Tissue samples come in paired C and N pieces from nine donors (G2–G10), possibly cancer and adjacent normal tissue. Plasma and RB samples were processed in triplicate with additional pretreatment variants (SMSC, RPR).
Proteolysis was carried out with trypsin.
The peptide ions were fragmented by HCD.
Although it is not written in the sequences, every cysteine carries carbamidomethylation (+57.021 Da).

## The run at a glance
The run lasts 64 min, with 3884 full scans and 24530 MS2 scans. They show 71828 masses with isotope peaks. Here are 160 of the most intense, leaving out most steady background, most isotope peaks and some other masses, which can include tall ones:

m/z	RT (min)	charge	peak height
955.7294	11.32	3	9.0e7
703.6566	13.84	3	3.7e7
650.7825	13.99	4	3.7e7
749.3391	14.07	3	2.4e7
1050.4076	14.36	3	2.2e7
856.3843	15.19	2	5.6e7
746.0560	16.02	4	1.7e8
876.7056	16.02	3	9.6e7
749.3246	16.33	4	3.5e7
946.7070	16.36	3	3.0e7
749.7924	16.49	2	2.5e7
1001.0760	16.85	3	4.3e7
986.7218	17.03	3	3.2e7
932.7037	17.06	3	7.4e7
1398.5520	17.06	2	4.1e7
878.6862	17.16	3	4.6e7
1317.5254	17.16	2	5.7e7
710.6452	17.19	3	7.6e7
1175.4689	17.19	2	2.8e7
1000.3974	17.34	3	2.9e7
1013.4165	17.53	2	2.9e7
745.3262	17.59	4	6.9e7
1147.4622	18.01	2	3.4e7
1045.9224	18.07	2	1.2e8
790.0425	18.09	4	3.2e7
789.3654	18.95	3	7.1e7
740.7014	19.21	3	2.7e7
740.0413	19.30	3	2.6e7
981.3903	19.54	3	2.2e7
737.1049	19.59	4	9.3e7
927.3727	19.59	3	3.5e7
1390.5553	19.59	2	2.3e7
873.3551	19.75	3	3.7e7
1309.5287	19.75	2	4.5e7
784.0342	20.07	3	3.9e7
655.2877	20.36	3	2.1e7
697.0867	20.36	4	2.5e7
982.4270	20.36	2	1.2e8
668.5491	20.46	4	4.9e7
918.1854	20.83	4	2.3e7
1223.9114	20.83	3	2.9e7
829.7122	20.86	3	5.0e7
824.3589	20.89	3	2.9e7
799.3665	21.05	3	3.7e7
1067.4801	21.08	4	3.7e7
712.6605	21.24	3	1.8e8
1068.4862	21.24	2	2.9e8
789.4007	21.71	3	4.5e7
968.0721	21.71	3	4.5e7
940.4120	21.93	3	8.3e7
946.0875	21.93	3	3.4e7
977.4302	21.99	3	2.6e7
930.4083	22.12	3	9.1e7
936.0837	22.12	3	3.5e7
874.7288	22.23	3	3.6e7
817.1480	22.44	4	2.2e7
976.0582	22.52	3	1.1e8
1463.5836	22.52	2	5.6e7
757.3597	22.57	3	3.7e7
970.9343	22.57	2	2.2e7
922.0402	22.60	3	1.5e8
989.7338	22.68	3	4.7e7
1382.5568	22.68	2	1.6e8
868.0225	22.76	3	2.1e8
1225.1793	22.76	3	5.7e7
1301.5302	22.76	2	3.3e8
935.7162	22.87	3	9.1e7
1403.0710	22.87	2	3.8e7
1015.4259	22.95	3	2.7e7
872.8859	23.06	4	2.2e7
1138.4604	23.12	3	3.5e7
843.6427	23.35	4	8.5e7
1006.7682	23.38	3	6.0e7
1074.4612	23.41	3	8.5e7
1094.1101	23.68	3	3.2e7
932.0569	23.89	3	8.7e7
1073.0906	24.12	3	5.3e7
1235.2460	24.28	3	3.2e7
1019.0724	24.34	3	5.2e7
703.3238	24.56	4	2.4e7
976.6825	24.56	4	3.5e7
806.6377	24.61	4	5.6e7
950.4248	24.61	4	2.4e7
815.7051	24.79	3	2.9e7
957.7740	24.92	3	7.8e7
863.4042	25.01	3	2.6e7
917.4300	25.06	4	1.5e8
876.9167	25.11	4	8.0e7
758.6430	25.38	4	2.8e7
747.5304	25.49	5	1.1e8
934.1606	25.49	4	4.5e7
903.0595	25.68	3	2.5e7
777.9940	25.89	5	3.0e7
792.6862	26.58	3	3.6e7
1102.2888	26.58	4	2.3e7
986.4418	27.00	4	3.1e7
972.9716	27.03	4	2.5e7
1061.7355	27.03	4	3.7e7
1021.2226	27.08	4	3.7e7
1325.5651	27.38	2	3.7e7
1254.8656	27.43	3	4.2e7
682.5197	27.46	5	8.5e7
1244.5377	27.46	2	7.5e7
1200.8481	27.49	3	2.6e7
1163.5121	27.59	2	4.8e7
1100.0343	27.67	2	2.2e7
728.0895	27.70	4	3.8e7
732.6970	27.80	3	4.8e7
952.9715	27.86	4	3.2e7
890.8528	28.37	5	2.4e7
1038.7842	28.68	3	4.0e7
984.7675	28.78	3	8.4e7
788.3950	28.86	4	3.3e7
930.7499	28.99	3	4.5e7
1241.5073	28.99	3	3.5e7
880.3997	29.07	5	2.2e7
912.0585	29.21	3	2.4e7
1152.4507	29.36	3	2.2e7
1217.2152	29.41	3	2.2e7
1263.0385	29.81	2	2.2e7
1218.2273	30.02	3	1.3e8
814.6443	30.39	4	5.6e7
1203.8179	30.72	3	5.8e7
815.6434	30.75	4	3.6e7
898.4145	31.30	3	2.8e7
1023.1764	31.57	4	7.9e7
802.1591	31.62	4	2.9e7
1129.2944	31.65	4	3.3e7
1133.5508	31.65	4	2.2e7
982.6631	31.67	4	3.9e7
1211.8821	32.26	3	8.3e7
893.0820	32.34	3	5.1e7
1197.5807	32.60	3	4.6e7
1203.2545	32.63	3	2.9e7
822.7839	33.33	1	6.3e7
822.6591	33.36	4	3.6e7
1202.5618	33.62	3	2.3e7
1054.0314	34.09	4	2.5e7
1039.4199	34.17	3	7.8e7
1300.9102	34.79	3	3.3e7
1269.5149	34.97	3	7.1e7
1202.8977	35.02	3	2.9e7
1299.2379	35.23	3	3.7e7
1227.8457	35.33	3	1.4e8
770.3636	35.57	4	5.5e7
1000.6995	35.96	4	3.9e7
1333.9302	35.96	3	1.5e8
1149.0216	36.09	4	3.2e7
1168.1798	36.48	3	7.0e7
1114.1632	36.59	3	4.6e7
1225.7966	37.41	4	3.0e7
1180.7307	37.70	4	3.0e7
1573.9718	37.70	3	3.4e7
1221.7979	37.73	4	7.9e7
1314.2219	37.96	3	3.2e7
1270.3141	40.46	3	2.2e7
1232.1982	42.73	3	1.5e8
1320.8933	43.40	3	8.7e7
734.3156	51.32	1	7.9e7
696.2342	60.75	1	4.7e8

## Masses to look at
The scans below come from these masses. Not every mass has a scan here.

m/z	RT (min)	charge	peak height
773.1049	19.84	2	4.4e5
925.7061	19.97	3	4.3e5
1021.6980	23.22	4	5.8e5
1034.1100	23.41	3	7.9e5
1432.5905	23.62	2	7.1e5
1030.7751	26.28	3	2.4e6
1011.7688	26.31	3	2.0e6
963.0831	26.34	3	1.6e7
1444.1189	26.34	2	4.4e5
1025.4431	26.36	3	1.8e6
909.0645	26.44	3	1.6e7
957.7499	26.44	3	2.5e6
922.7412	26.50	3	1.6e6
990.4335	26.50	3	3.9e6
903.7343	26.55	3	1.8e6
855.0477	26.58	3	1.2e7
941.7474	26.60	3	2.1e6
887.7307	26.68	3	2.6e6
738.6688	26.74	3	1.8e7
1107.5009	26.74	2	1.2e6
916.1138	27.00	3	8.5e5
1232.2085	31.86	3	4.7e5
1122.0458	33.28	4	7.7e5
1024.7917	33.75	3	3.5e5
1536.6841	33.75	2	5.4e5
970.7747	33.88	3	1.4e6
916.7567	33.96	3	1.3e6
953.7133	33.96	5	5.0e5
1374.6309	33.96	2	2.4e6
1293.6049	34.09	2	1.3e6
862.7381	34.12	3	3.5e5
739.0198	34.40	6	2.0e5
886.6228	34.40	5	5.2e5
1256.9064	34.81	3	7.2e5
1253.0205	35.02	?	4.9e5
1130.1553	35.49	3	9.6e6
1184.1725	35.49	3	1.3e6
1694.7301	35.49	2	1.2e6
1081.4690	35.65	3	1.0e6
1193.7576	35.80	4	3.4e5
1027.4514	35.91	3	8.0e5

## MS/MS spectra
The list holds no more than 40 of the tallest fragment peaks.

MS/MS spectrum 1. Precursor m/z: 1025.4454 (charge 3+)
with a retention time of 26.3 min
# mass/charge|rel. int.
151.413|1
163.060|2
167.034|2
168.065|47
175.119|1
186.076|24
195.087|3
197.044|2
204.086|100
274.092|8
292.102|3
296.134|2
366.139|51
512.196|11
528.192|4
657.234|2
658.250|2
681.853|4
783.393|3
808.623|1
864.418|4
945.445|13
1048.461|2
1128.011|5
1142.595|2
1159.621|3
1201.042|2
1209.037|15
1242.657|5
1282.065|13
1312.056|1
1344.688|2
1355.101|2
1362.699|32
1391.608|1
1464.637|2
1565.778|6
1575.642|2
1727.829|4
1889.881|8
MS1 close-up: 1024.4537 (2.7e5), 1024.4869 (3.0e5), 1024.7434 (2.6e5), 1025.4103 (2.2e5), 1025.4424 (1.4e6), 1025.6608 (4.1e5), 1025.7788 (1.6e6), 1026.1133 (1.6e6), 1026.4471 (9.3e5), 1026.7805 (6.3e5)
Potential peptides:
* GHTLTLNFTR plus an N-glycan near 1915 Da; its composition is open (prob. 90%)
Peak identities: 168.065 ox HexNAc-2H2O; 175.119 y(1); 186.076 ox HexNAc-H2O; 195.087 b(2); 204.086 ox HexNAc; 296.134 b(3); 366.139 ox HexHexNAc; 512.196 ox HexHexNAcFuc; 528.192 ox Hex2HexNAc; 681.853 Y1++; 783.393 Y2++; 864.418 Y3++; 945.445 Y4++; 1159.621 Y0; 1362.699 Y1; 1565.778 Y2; 1727.829 Y3; 1889.881 Y4

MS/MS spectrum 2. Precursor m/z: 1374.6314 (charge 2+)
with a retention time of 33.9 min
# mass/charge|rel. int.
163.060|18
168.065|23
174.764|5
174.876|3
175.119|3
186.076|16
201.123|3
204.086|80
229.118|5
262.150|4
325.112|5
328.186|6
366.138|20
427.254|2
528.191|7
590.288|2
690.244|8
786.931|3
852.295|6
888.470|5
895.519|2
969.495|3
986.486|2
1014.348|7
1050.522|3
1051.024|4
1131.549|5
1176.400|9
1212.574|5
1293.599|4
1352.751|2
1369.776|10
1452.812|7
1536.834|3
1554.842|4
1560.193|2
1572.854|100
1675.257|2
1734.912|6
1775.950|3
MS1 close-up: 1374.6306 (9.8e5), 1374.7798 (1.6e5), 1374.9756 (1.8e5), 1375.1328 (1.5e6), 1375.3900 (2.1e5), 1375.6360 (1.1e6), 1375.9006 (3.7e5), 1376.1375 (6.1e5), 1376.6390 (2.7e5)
Potential peptides:
* DLVVQQLVN[Glycan:HexNAc2Hex6]VSR (prob. 90%)
Peak identities: 168.065 ox HexNAc-2H2O; 175.119 y(1); 186.076 ox HexNAc-H2O; 201.123 a(2); 204.086 ox HexNAc; 229.118 b(2); 262.150 y(2); 328.186 b(3); 366.138 ox HexHexNAc; 427.254 b(4); 528.191 ox Hex2HexNAc; 786.931 Y1++; 888.470 Y2++; 895.519 b(8); 969.495 Y3++; 1050.522 Y4++; 1051.024 Y4++ isotope; 1131.549 Y5++; 1369.776 Y0; 1572.854 Y1

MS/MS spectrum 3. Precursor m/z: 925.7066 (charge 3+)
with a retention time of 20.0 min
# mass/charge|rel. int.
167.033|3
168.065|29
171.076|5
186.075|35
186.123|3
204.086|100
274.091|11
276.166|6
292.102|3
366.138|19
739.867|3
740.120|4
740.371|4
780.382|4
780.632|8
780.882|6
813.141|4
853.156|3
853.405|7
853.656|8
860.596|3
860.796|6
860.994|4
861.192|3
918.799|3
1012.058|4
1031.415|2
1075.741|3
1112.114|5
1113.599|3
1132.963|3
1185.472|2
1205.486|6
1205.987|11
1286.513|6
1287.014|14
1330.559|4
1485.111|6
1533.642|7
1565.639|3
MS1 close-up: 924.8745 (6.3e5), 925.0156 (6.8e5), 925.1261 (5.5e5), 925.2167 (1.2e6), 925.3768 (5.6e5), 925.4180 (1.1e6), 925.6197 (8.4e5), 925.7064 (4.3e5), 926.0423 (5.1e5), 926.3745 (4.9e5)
Potential peptides: unassigned

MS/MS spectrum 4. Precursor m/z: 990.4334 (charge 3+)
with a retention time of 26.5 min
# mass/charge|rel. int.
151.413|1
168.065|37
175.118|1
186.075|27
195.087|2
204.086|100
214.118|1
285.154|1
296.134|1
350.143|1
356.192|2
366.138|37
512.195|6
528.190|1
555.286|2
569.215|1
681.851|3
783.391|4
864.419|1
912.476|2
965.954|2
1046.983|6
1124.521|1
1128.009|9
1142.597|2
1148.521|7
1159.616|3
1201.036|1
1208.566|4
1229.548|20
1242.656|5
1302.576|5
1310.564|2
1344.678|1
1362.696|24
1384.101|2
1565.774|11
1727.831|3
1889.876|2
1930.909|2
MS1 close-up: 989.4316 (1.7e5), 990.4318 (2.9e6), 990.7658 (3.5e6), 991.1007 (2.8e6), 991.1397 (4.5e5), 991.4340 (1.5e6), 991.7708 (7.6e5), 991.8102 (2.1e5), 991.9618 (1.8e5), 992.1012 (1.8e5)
Potential peptides:
* GHTLTLN[Glycan:HexNAc5Hex4Fuc1]FTR (prob. 90%)
Peak identities: 168.065 ox HexNAc-2H2O; 175.118 y(1); 186.075 ox HexNAc-H2O; 195.087 b(2); 204.086 ox HexNAc; 296.134 b(3); 366.138 ox HexHexNAc; 512.195 ox HexHexNAcFuc; 528.190 ox Hex2HexNAc; 681.851 Y1++; 783.391 Y2++; 864.419 Y3++; 1159.616 Y0; 1362.696 Y1; 1565.774 Y2; 1727.831 Y3; 1889.876 Y4

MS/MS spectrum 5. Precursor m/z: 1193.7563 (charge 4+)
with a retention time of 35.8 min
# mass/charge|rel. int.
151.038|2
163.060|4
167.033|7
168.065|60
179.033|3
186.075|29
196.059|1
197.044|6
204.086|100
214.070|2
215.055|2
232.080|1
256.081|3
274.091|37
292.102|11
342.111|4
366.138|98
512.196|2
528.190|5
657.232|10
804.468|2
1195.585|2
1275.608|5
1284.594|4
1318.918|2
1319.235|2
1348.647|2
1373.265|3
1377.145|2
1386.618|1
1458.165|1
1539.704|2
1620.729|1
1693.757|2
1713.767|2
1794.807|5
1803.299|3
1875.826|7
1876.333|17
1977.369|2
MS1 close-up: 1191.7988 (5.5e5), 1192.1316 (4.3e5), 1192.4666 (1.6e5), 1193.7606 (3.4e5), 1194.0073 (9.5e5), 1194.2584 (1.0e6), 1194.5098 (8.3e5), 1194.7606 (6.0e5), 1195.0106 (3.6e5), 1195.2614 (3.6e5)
Potential peptides: unknown

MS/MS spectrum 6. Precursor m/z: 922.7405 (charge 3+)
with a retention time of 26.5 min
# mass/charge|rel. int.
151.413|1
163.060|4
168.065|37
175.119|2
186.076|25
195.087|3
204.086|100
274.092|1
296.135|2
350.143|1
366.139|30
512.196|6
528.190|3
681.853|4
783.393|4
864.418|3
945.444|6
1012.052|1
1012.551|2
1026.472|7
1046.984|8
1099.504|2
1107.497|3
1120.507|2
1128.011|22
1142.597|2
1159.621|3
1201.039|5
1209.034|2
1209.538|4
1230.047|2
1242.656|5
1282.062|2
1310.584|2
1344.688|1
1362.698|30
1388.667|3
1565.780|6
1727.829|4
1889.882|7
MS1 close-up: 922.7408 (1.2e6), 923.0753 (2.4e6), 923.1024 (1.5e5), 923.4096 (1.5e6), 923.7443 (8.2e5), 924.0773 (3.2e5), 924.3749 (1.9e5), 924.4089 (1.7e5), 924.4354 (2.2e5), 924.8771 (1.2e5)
Potential peptides:
* GHTLTLN[Glycan:HexNAc4Hex4Fuc1]FTR (prob. 90%)
Peak identities: 168.065 ox HexNAc-2H2O; 175.119 y(1); 186.076 ox HexNAc-H2O; 195.087 b(2); 204.086 ox HexNAc; 296.135 b(3); 366.139 ox HexHexNAc; 512.196 ox HexHexNAcFuc; 528.190 ox Hex2HexNAc; 681.853 Y1++; 783.393 Y2++; 864.418 Y3++; 945.444 Y4++; 1026.472 Y5++; 1159.621 Y0; 1362.698 Y1; 1565.780 Y2; 1727.829 Y3; 1889.882 Y4

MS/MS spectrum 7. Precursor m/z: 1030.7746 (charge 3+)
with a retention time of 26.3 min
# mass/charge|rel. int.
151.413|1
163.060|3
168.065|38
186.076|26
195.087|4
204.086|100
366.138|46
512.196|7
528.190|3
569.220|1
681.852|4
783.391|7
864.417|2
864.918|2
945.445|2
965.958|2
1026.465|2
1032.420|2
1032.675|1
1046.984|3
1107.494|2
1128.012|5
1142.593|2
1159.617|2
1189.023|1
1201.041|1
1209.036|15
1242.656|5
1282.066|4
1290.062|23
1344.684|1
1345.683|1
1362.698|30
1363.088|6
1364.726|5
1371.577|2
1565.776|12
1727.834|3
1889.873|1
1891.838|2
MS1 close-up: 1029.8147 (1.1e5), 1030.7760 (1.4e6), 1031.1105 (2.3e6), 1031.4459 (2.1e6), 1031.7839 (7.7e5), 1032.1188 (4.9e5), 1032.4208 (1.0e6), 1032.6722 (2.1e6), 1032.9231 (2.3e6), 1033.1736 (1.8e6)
Potential peptides: not identified

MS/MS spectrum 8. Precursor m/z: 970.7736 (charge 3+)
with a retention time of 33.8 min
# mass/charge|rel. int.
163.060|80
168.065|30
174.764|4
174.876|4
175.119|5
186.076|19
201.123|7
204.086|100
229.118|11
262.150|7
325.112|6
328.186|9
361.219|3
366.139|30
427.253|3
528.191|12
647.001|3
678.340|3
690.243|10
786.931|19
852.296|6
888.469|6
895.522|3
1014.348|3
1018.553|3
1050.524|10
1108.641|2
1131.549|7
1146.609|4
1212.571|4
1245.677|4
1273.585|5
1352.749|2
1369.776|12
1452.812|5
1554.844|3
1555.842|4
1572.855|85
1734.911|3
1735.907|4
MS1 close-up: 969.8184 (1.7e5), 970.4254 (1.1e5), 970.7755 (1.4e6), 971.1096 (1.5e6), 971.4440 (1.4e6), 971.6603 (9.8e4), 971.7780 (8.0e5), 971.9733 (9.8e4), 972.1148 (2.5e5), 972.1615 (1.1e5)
Potential peptides:
* DLVVQQLVN[Glycan:HexNAc2Hex7]VSR (prob. 90%)
Peak identities: 168.065 ox HexNAc-2H2O; 175.119 y(1); 186.076 ox HexNAc-H2O; 201.123 a(2); 204.086 ox HexNAc; 229.118 b(2); 262.150 y(2); 328.186 b(3); 361.219 y(3); 366.139 ox HexHexNAc; 427.253 b(4); 528.191 ox Hex2HexNAc; 786.931 Y1++; 888.469 Y2++; 895.522 b(8); 1050.524 Y4++; 1108.641 b(10); 1131.549 Y5++; 1369.776 Y0; 1572.855 Y1

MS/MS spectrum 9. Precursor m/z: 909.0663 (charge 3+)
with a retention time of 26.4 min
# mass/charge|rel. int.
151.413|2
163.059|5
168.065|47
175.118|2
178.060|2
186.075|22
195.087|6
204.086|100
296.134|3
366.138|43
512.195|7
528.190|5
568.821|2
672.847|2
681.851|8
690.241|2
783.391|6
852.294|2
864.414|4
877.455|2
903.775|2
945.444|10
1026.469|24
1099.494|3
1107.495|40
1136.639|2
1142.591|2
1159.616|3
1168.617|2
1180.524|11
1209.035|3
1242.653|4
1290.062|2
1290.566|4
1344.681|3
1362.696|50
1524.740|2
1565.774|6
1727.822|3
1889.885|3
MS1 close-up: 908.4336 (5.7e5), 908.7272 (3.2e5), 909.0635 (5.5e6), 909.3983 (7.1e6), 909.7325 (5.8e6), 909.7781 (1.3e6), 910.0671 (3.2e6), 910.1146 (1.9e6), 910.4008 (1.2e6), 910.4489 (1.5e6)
Potential peptides:
* GHTLTLN[Glycan:HexNAc3Hex5Fuc1]FTR (prob. 90%)
Peak identities: 168.065 ox HexNAc-2H2O; 175.118 y(1); 186.075 ox HexNAc-H2O; 195.087 b(2); 204.086 ox HexNAc; 296.134 b(3); 366.138 ox HexHexNAc; 512.195 ox HexHexNAcFuc; 528.190 ox Hex2HexNAc; 681.851 Y1++; 783.391 Y2++; 864.414 Y3++; 945.444 Y4++; 1026.469 Y5++; 1159.616 Y0; 1362.696 Y1; 1565.774 Y2; 1727.822 Y3; 1889.885 Y4

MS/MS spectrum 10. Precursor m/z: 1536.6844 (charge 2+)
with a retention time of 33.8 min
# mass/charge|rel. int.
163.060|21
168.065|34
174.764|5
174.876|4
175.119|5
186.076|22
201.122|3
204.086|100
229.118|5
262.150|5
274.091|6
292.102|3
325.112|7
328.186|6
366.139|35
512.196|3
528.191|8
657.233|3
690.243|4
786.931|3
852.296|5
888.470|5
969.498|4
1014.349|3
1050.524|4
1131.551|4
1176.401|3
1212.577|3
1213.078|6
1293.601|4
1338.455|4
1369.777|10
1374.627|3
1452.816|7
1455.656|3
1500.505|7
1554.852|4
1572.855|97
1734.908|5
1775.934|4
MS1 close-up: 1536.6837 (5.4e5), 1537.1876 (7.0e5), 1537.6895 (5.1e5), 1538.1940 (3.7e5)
Potential peptides:
* DLVVQQLVNVSR carrying about 1703 Da of N-glycan of unsettled composition (prob. 90%)
Peak identities: 168.065 ox HexNAc-2H2O; 175.119 y(1); 186.076 ox HexNAc-H2O; 201.122 a(2); 204.086 ox HexNAc; 229.118 b(2); 262.150 y(2); 328.186 b(3); 366.139 ox HexHexNAc; 528.191 ox Hex2HexNAc; 786.931 Y1++; 888.470 Y2++; 969.498 Y3++; 1050.524 Y4++; 1131.551 Y5++; 1369.777 Y0; 1572.855 Y1; 1775.934 Y2

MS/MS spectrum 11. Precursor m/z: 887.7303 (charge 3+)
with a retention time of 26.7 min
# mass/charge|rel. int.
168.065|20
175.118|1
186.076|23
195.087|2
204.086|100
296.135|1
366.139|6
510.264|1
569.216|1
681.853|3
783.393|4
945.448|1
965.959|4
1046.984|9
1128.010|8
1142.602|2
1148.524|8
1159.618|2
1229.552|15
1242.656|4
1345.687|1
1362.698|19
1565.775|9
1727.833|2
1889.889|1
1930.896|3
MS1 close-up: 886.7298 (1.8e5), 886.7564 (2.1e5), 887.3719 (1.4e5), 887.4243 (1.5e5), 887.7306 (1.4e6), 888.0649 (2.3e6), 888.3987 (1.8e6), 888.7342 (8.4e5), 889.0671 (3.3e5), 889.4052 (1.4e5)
Potential peptides:
* GHTLTLN[Glycan:HexNAc5Hex3]FTR (prob. 90%)
Peak identities: 168.065 ox HexNAc-2H2O; 175.118 y(1); 186.076 ox HexNAc-H2O; 195.087 b(2); 204.086 ox HexNAc; 296.135 b(3); 366.139 ox HexHexNAc; 510.264 b(5); 681.853 Y1++; 783.393 Y2++; 945.448 Y4++; 1159.618 Y0; 1362.698 Y1; 1565.775 Y2; 1727.833 Y3; 1889.889 Y4

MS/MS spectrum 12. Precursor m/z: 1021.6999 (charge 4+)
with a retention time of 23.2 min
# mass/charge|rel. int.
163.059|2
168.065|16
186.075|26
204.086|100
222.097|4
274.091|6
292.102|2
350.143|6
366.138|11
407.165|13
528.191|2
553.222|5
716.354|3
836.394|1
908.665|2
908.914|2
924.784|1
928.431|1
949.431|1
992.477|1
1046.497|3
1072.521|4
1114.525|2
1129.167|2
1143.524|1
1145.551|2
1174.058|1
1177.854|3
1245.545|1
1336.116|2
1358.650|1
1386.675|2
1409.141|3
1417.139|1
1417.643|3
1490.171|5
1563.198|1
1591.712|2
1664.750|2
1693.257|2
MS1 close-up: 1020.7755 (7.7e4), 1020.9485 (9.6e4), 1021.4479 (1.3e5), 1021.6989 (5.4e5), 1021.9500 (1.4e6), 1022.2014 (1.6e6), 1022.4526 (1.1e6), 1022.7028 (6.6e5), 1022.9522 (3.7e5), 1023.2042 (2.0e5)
Potential peptides: not identified

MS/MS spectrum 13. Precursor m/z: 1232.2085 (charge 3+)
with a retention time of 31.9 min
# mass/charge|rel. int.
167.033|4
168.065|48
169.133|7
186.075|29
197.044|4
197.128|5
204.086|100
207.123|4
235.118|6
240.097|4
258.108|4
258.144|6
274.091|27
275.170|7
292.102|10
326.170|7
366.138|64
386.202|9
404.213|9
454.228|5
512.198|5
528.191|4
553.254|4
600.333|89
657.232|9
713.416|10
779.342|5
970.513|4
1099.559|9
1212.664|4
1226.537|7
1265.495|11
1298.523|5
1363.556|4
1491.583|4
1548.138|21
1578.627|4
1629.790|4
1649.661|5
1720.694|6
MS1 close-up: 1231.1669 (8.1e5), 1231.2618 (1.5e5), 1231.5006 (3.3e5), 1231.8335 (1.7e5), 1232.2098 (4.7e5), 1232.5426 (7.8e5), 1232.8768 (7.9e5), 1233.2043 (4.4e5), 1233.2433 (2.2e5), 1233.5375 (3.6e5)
Potential peptides:
* NGFPHPEPDCNPSEAASEESNSEIEQEIPVEQK (prob. 90%)
Peak identities: 258.144 y(2)-NH3; 275.170 y(2); 326.170 internal PVE; 386.202 y(3)-H2O; 404.213 y(3); 454.228 internal PVEQ; 553.254 b(5); 600.333 y(5); 713.416 y(6); 779.342 b(7); 970.513 y(8); 1099.559 y(9); 1226.537 prec-NH3+++; 1265.495 b(11); 1298.523 b(24)++; 1491.583 b(27)++; 1548.138 b(28)++; 1578.627 b(14); 1629.790 y(14); 1649.661 b(15); 1720.694 b(16)

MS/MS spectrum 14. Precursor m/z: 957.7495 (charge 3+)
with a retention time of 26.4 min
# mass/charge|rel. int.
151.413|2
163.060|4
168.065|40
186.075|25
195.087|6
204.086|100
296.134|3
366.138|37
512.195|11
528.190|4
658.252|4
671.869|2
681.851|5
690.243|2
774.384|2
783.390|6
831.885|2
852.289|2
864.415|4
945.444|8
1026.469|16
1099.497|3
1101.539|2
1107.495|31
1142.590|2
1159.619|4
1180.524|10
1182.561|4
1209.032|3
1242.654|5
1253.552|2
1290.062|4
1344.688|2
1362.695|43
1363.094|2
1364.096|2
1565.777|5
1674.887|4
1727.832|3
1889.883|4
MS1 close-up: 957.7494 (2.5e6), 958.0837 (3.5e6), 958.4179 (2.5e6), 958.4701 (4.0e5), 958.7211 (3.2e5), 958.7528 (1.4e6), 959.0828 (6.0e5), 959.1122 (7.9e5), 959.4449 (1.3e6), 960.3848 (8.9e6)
Potential peptides:
* GHTLTLNFTR, glycosylated (about 1712 Da of glycan, composition uncertain) (prob. 90%)
Peak identities: 168.065 ox HexNAc-2H2O; 186.075 ox HexNAc-H2O; 195.087 b(2); 204.086 ox HexNAc; 296.134 b(3); 366.138 ox HexHexNAc; 512.195 ox HexHexNAcFuc; 528.190 ox Hex2HexNAc; 681.851 Y1++; 783.390 Y2++; 864.415 Y3++; 945.444 Y4++; 1026.469 Y5++; 1159.619 Y0; 1362.695 Y1; 1565.777 Y2; 1727.832 Y3; 1889.883 Y4

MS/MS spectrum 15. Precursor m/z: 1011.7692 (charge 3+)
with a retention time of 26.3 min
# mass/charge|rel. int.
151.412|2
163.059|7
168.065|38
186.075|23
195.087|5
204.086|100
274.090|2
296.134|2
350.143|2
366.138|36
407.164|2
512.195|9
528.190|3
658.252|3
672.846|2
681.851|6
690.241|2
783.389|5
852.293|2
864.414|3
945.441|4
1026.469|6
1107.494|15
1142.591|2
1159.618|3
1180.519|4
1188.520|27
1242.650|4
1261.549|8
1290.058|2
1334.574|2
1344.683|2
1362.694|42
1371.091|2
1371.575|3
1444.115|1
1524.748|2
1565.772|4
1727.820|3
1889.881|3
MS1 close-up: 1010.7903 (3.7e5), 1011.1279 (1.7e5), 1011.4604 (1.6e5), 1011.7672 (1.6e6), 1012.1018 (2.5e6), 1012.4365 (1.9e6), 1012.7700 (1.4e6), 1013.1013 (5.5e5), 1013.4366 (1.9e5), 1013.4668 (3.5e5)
Potential peptides:
* GHTLTLNFTR, glycosylated (about 1874 Da of glycan, composition uncertain) (prob. 90%)
Peak identities: 168.065 ox HexNAc-2H2O; 186.075 ox HexNAc-H2O; 195.087 b(2); 204.086 ox HexNAc; 296.134 b(3); 366.138 ox HexHexNAc; 512.195 ox HexHexNAcFuc; 528.190 ox Hex2HexNAc; 681.851 Y1++; 783.389 Y2++; 864.414 Y3++; 945.441 Y4++; 1026.469 Y5++; 1159.618 Y0; 1362.694 Y1; 1565.772 Y2; 1727.820 Y3; 1889.881 Y4

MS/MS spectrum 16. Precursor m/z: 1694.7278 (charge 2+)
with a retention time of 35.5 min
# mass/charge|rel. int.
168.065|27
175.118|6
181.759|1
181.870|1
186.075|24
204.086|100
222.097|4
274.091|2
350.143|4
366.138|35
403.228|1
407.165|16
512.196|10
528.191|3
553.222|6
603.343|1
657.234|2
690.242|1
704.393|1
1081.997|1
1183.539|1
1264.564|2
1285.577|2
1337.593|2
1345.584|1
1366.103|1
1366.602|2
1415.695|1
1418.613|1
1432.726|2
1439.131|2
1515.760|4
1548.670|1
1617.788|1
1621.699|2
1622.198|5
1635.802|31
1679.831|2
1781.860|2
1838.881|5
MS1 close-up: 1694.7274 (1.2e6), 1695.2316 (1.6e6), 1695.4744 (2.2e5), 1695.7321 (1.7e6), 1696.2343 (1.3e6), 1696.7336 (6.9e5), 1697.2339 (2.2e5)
Potential peptides:
* DTGELNVTSILDR carrying about 1956 Da of N-glycan of unsettled composition (prob. 90%)
Peak identities: 168.065 ox HexNAc-2H2O; 175.118 y(1); 186.075 ox HexNAc-H2O; 204.086 ox HexNAc; 366.138 ox HexHexNAc; 403.228 y(3); 512.196 ox HexHexNAcFuc; 528.191 ox Hex2HexNAc; 603.343 y(5); 704.393 y(6); 1081.997 Y4++; 1432.726 Y0; 1635.802 Y1; 1781.860 Y1+Fuc; 1838.881 Y2

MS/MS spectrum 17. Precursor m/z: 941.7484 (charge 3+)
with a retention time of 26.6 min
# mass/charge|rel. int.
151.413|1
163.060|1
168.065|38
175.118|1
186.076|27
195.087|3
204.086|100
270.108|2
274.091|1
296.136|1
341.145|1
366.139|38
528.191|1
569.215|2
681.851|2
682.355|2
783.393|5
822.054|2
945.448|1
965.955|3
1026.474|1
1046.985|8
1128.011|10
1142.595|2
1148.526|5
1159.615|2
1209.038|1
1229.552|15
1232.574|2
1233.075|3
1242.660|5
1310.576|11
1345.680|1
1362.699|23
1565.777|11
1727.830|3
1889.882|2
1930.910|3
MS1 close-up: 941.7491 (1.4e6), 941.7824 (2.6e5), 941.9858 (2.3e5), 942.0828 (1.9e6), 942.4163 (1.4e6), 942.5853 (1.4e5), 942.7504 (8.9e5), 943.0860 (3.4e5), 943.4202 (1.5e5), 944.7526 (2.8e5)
Potential peptides:
* GHTLTLN[Glycan:HexNAc5Hex4]FTR (prob. 90%)
Peak identities: 168.065 ox HexNAc-2H2O; 175.118 y(1); 186.076 ox HexNAc-H2O; 195.087 b(2); 204.086 ox HexNAc; 296.136 b(3); 366.139 ox HexHexNAc; 528.191 ox Hex2HexNAc; 681.851 Y1++; 682.355 Y1++ isotope; 783.393 Y2++; 945.448 Y4++; 1026.474 Y5++; 1159.615 Y0; 1362.699 Y1; 1565.777 Y2; 1727.830 Y3; 1889.882 Y4

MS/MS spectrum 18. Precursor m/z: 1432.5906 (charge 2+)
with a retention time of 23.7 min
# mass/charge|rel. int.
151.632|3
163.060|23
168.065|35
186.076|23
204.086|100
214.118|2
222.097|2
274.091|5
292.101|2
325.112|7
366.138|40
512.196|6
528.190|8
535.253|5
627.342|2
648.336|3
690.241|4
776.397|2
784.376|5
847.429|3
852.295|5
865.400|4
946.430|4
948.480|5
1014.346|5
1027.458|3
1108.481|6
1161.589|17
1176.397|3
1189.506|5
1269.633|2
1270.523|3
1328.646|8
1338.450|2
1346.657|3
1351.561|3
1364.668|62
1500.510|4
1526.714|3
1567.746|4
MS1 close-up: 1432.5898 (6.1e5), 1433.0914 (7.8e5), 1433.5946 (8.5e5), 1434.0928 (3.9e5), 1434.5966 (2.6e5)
Potential peptides:
* NVTAQICIDK carrying about 1703 Da of N-glycan of unsettled composition (prob. 90%)
Peak identities: 168.065 ox HexNAc-2H2O; 186.076 ox HexNAc-H2O; 204.086 ox HexNAc; 214.118 b(2); 366.138 ox HexHexNAc; 528.190 ox Hex2HexNAc; 535.253 y(4); 627.342 b(6); 648.336 y(5); 776.397 y(6); 784.376 Y2++; 847.429 y(7); 865.400 Y3++; 946.430 Y4++; 948.480 y(8); 1027.458 Y5++; 1161.589 Y0; 1364.668 Y1; 1567.746 Y2

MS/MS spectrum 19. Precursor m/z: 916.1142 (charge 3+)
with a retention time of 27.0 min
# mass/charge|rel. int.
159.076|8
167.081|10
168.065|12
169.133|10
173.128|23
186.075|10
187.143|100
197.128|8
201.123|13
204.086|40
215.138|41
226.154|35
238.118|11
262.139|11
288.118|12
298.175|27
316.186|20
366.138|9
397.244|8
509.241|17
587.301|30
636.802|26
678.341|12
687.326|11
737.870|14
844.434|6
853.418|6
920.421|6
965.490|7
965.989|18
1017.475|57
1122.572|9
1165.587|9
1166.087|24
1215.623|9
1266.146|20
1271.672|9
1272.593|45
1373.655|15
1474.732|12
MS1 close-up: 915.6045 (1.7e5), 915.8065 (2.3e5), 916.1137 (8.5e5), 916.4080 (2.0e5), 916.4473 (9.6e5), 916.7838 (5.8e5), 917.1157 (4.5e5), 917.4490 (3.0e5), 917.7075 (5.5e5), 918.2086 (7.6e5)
Potential peptides:
* ALTSQTGSSSGPVTVTPSAPGTTTCQPR (prob. 60%)
Peak identities: 298.175 internal PVT; 397.244 internal PVTV; 509.241 y(9)++; 636.802 y(12)++; 687.326 y(13)++; 920.421 b(10); 1017.475 y(9); 1272.593 y(12); 1373.655 y(13); 1474.732 b(16)

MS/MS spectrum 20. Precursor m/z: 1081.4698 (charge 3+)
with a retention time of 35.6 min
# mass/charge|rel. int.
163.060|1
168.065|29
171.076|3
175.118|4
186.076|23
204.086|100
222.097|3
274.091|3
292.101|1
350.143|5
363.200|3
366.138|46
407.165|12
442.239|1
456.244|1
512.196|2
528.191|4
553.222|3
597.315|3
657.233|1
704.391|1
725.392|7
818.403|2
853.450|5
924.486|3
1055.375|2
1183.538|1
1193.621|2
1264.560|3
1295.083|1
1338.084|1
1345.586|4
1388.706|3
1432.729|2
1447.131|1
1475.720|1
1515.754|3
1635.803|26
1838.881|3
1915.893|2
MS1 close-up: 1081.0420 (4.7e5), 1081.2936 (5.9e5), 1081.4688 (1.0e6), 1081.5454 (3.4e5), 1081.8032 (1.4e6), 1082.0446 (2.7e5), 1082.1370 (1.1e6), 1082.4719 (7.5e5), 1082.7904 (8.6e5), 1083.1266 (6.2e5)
Potential peptides: none found

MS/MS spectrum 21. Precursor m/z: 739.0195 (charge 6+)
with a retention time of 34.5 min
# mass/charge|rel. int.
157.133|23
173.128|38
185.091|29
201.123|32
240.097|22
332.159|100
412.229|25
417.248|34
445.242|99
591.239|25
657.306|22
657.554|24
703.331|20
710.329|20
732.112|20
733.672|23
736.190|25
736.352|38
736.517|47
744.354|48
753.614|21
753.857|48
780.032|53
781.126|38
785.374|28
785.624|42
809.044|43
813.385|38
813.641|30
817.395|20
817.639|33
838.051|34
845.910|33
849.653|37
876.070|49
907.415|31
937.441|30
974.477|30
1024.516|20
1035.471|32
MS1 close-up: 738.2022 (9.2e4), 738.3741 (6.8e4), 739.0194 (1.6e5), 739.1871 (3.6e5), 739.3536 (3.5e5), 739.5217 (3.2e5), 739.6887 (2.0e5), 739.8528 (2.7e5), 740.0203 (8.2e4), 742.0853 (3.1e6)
Potential peptides:
* SPFIPSDYQQQQSLALNSSCMVQEHLHLEQQQQHHQK (prob. 90%)
Peak identities: 173.128 internal SL-CO; 185.091 b(2); 201.123 internal SL; 332.159 b(3); 412.229 y(3); 417.248 a(4); 445.242 b(4); 591.239 internal PSDYQ; 744.354 b(7); 780.032 y(18)+++; 809.044 y(19)+++; 838.051 y(20)+++; 876.070 y(21)+++; 907.415 b(8); 937.441 y(23)+++; 974.477 y(15)++; 1035.471 b(9)

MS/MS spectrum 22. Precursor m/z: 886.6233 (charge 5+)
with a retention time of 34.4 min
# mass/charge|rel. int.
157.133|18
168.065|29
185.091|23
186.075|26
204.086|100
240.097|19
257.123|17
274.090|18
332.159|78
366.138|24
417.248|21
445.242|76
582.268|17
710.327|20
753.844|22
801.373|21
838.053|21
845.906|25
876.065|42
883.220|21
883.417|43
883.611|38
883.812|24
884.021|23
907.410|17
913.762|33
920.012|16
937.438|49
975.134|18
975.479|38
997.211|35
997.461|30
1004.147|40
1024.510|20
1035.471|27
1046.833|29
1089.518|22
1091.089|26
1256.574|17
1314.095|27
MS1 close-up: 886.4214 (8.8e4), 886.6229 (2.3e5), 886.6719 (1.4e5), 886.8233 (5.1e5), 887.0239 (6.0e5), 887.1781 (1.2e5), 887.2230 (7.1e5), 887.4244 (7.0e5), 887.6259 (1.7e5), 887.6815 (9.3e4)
The same neutral mass as scan 21, in a different charge state and at about the same time. Shared peaks include scan 21's b(2), b(3), b(4), b(8), b(9), y(20)+++, y(21)+++ and y(23)+++.
Potential peptides:
* SPFIPSDYQQQQSLALNSSCMVQEHLHLEQQQQHHQK (prob. 90%)
Peak identities: 185.091 b(2); 257.123 internal QQ; 332.159 b(3); 417.248 a(4); 445.242 b(4); 838.053 y(20)+++; 876.065 y(21)+++; 883.220 prec-NH3^5; 883.417 prec-NH3^5 isotope; 883.611 prec-NH3^5 2nd isotope; 883.812 prec-NH3^5 3rd isotope; 907.410 b(8); 913.762 y(22)+++; 937.438 y(23)+++; 975.134 y(24)+++; 1004.147 y(25)+++; 1035.471 b(9); 1046.833 y(26)+++; 1089.518 y(17)++; 1256.574 y(20)++

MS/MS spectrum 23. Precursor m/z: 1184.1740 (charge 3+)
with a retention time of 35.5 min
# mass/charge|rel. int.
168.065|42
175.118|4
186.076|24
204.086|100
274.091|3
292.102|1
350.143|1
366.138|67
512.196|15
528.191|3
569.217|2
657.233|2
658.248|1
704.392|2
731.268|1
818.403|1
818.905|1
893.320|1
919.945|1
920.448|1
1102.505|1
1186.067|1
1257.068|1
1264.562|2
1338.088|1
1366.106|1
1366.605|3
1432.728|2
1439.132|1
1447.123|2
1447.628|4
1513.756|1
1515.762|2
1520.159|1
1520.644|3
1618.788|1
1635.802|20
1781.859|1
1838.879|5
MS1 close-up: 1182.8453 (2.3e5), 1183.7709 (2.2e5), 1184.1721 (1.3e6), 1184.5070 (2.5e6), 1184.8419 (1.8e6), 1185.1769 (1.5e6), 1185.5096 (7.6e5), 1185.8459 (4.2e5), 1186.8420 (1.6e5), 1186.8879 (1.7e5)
Potential peptides: no confident match

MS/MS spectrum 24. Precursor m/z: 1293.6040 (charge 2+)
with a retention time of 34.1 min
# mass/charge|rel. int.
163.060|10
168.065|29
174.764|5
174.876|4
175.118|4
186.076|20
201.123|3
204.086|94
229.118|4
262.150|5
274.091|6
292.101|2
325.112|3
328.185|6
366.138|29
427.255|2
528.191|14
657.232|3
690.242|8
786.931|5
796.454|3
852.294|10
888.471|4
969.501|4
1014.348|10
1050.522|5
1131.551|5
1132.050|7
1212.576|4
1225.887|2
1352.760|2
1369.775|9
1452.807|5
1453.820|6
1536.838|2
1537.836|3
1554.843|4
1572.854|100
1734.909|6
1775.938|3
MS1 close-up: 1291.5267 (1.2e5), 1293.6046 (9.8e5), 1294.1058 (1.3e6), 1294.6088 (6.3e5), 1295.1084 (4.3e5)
Potential peptides:
* DLVVQQLVNVSR plus an N-glycan near 1216 Da; its composition is open (prob. 90%)
Peak identities: 168.065 ox HexNAc-2H2O; 175.118 y(1); 186.076 ox HexNAc-H2O; 201.123 a(2); 204.086 ox HexNAc; 229.118 b(2); 262.150 y(2); 328.185 b(3); 366.138 ox HexHexNAc; 427.255 b(4); 528.191 ox Hex2HexNAc; 786.931 Y1++; 796.454 b(7); 888.471 Y2++; 969.501 Y3++; 1050.522 Y4++; 1131.551 Y5++; 1132.050 Y5++ isotope; 1369.775 Y0; 1572.854 Y1; 1775.938 Y2

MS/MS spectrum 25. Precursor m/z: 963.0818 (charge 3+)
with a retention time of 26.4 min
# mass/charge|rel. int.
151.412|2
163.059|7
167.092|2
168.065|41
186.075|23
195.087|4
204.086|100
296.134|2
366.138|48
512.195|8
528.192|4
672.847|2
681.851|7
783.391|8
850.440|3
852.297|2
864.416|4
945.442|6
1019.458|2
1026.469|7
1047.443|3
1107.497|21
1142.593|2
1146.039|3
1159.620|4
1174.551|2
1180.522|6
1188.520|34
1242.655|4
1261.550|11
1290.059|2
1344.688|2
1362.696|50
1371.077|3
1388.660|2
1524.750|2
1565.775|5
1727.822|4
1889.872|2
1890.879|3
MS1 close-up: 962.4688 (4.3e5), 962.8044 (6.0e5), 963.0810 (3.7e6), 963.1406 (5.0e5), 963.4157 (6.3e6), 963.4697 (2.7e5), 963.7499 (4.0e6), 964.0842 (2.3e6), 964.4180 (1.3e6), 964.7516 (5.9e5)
Potential peptides:
* GHTLTLN[Glycan:HexNAc3Hex6Fuc1]FTR (prob. 90%)
Peak identities: 167.092 a(2); 168.065 ox HexNAc-2H2O; 186.075 ox HexNAc-H2O; 195.087 b(2); 204.086 ox HexNAc; 296.134 b(3); 366.138 ox HexHexNAc; 512.195 ox HexHexNAcFuc; 528.192 ox Hex2HexNAc; 681.851 Y1++; 783.391 Y2++; 864.416 Y3++; 945.442 Y4++; 1026.469 Y5++; 1159.620 Y0; 1362.696 Y1; 1565.775 Y2; 1727.822 Y3; 1889.872 Y4; 1890.879 Y4 isotope

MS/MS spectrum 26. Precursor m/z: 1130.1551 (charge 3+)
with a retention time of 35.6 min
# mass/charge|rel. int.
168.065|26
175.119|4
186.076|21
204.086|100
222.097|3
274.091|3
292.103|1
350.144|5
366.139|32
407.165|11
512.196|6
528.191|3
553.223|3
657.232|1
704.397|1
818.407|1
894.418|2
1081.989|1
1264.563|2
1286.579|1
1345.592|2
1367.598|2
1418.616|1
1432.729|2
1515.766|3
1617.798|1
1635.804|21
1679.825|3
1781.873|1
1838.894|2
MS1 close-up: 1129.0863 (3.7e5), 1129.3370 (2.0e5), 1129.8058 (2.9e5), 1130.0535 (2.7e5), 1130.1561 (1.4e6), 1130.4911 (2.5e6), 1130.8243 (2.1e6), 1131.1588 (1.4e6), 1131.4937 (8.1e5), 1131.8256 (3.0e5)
Potential peptides: none found

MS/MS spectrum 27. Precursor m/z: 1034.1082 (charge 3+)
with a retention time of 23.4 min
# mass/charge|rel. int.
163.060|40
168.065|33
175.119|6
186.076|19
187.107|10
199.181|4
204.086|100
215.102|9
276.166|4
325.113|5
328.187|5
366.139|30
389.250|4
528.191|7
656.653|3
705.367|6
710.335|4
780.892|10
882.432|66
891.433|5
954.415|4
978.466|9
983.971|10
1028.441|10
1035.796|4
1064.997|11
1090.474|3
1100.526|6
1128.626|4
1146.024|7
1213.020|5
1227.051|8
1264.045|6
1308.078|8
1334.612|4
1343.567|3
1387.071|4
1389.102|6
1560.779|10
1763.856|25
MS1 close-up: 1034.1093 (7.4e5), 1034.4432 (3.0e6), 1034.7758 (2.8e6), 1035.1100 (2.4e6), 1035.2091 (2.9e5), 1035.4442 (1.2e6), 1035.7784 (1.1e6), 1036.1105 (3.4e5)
Potential peptides:
* DVLSCTGTSNSASANSSGGSCPSSHSSLTER (prob. 90%)
Peak identities: 175.119 y(1); 187.107 a(2); 215.102 b(2); 328.187 b(3); 954.415 y(19)++; 1028.441 prec-NH3+++; 1090.474 y(22)++; 1100.526 y(10); 1213.020 y(25)++; 1343.567 y(27)++; 1387.071 y(28)++

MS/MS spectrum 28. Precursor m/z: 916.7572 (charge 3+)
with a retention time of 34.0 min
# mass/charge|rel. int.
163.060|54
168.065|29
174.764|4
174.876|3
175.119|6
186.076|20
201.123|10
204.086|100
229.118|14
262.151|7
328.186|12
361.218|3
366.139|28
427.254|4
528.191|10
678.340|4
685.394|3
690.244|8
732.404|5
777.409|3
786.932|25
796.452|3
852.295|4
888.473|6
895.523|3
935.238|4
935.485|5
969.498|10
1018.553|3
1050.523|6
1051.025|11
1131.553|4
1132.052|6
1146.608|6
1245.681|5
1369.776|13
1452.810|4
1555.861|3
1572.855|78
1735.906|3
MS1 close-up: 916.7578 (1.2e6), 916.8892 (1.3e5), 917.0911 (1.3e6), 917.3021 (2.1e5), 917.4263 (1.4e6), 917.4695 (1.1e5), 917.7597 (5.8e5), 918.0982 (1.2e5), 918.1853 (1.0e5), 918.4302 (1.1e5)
Potential peptides:
* DLVVQQLVN[Glycan:HexNAc2Hex6]VSR (prob. 90%)
Peak identities: 168.065 ox HexNAc-2H2O; 175.119 y(1); 186.076 ox HexNAc-H2O; 201.123 a(2); 204.086 ox HexNAc; 229.118 b(2); 262.151 y(2); 328.186 b(3); 361.218 y(3); 366.139 ox HexHexNAc; 427.254 b(4); 528.191 ox Hex2HexNAc; 685.394 Y0++; 786.932 Y1++; 796.452 b(7); 888.473 Y2++; 895.523 b(8); 969.498 Y3++; 1050.523 Y4++; 1051.025 Y4++ isotope; 1131.553 Y5++; 1132.052 Y5++ isotope; 1369.776 Y0; 1572.855 Y1

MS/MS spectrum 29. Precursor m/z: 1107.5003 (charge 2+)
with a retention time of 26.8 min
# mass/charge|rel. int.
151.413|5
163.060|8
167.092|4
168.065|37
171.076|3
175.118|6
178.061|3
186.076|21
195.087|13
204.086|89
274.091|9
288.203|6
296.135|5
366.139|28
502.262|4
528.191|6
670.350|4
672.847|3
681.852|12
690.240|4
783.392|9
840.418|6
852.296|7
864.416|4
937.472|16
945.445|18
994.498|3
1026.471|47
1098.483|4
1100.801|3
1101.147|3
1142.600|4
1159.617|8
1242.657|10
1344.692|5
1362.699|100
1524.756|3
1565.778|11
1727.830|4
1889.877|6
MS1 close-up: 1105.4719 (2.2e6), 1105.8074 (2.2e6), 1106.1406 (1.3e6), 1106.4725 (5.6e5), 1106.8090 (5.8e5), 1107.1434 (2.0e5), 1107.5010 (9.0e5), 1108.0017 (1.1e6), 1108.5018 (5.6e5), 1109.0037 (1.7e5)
Potential peptides:
* GHTLTLNFTR carrying about 1054 Da of N-glycan of unsettled composition (prob. 90%)
Peak identities: 167.092 a(2); 168.065 ox HexNAc-2H2O; 175.118 y(1); 186.076 ox HexNAc-H2O; 195.087 b(2); 204.086 ox HexNAc; 296.135 b(3); 366.139 ox HexHexNAc; 528.191 ox Hex2HexNAc; 681.852 Y1++; 783.392 Y2++; 864.416 Y3++; 945.445 Y4++; 1026.471 Y5++; 1159.617 Y0; 1362.699 Y1; 1565.778 Y2; 1727.830 Y3; 1889.877 Y4

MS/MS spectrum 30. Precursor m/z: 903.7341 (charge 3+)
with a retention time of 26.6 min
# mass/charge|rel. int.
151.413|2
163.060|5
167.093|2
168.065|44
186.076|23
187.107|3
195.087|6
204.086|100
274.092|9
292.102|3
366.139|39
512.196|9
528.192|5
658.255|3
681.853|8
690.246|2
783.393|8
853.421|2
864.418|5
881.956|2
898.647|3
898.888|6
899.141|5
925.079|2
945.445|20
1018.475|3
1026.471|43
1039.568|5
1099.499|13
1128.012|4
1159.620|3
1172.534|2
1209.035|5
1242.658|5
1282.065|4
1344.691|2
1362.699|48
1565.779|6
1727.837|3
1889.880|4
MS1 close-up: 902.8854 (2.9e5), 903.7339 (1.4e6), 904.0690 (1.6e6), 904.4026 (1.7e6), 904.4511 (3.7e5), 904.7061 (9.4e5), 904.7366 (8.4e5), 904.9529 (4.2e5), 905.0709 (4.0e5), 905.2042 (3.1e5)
Potential peptides: no confident match

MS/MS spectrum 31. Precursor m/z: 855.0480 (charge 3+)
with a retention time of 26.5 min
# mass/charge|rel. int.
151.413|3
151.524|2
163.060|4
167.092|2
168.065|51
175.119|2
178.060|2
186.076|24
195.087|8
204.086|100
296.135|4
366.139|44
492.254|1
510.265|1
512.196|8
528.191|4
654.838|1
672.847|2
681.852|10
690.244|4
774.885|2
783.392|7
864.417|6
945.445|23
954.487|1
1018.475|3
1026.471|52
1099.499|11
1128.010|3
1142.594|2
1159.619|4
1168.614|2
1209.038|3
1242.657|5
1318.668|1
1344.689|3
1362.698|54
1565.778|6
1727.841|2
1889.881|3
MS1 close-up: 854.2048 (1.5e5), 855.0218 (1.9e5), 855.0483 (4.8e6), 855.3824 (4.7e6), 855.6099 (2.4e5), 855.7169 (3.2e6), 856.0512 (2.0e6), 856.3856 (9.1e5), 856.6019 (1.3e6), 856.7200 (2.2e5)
Potential peptides:
* GHTLTLN[Glycan:HexNAc3Hex4Fuc1]FTR (prob. 90%)
Peak identities: 167.092 a(2); 168.065 ox HexNAc-2H2O; 175.119 y(1); 186.076 ox HexNAc-H2O; 195.087 b(2); 204.086 ox HexNAc; 296.135 b(3); 366.139 ox HexHexNAc; 492.254 b(5)-H2O; 510.265 b(5); 512.196 ox HexHexNAcFuc; 528.191 ox Hex2HexNAc; 681.852 Y1++; 783.392 Y2++; 864.417 Y3++; 945.445 Y4++; 1026.471 Y5++; 1159.619 Y0; 1362.698 Y1; 1565.778 Y2; 1727.841 Y3; 1889.881 Y4

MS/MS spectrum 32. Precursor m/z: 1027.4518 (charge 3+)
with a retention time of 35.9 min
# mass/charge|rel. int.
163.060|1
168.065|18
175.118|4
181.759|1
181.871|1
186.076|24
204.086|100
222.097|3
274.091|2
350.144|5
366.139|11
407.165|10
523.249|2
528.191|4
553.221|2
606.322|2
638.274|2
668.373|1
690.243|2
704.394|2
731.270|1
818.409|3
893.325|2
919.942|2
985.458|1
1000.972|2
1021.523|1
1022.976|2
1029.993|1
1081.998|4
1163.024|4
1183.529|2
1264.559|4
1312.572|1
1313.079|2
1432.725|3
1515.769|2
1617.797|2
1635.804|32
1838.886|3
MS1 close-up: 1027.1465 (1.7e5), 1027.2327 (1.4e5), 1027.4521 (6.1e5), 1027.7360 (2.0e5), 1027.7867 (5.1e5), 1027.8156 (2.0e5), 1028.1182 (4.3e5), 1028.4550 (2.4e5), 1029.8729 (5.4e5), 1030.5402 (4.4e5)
Potential peptides: none found

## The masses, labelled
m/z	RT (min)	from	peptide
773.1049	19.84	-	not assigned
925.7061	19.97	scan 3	not assigned
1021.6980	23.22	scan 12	not assigned
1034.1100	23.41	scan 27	DVLSCTGTSNSASANSSGGSCPSSHSSLTER
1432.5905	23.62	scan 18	NVTAQICIDK carrying about 1703 Da of N-glycan of unsettled composition
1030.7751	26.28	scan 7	not assigned
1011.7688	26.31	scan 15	GHTLTLNFTR plus an N-glycan near 1874 Da; its composition is open
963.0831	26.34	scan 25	GHTLTLN[Glycan:HexNAc3Hex6Fuc1]FTR
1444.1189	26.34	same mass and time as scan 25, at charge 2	GHTLTLN[Glycan:HexNAc3Hex6Fuc1]FTR
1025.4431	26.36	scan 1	GHTLTLNFTR plus an N-glycan near 1915 Da; its composition is open
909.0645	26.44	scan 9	GHTLTLN[Glycan:HexNAc3Hex5Fuc1]FTR
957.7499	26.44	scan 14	GHTLTLNFTR, glycosylated (about 1712 Da of glycan, composition uncertain)
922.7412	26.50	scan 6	GHTLTLN[Glycan:HexNAc4Hex4Fuc1]FTR
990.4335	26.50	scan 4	GHTLTLN[Glycan:HexNAc5Hex4Fuc1]FTR
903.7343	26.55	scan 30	not assigned
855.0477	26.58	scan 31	GHTLTLN[Glycan:HexNAc3Hex4Fuc1]FTR
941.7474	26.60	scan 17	GHTLTLN[Glycan:HexNAc5Hex4]FTR
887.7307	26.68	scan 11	GHTLTLN[Glycan:HexNAc5Hex3]FTR
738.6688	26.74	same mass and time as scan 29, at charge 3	GHTLTLNFTR plus an N-glycan near 1054 Da; its composition is open
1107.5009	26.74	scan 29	GHTLTLNFTR with an N-glycan of about 1054 Da, composition not settled
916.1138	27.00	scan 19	ALTSQTGSSSGPVTVTPSAPGTTTCQPR (uncertain)
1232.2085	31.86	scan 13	NGFPHPEPDCNPSEAASEESNSEIEQEIPVEQK
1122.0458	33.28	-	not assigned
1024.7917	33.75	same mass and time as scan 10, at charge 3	DLVVQQLVNVSR, glycosylated (about 1703 Da of glycan, composition uncertain)
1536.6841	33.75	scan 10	DLVVQQLVNVSR plus an N-glycan near 1703 Da; its composition is open
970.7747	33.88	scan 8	DLVVQQLVN[Glycan:HexNAc2Hex7]VSR
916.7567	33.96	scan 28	DLVVQQLVN[Glycan:HexNAc2Hex6]VSR
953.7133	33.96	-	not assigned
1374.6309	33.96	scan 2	DLVVQQLVN[Glycan:HexNAc2Hex6]VSR
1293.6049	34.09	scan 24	DLVVQQLVNVSR plus an N-glycan near 1216 Da; its composition is open
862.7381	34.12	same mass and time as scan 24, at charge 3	DLVVQQLVNVSR plus an N-glycan near 1216 Da; its composition is open
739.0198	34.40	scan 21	SPFIPSDYQQQQSLALNSSCMVQEHLHLEQQQQHHQK
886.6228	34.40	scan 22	SPFIPSDYQQQQSLALNSSCMVQEHLHLEQQQQHHQK
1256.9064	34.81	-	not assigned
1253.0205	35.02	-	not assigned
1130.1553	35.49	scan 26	not assigned
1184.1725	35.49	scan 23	not assigned
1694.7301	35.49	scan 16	DTGELNVTSILDR with an N-glycan of about 1956 Da, composition not settled
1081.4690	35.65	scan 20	not assigned
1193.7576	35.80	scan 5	not assigned
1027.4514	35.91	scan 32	not assigned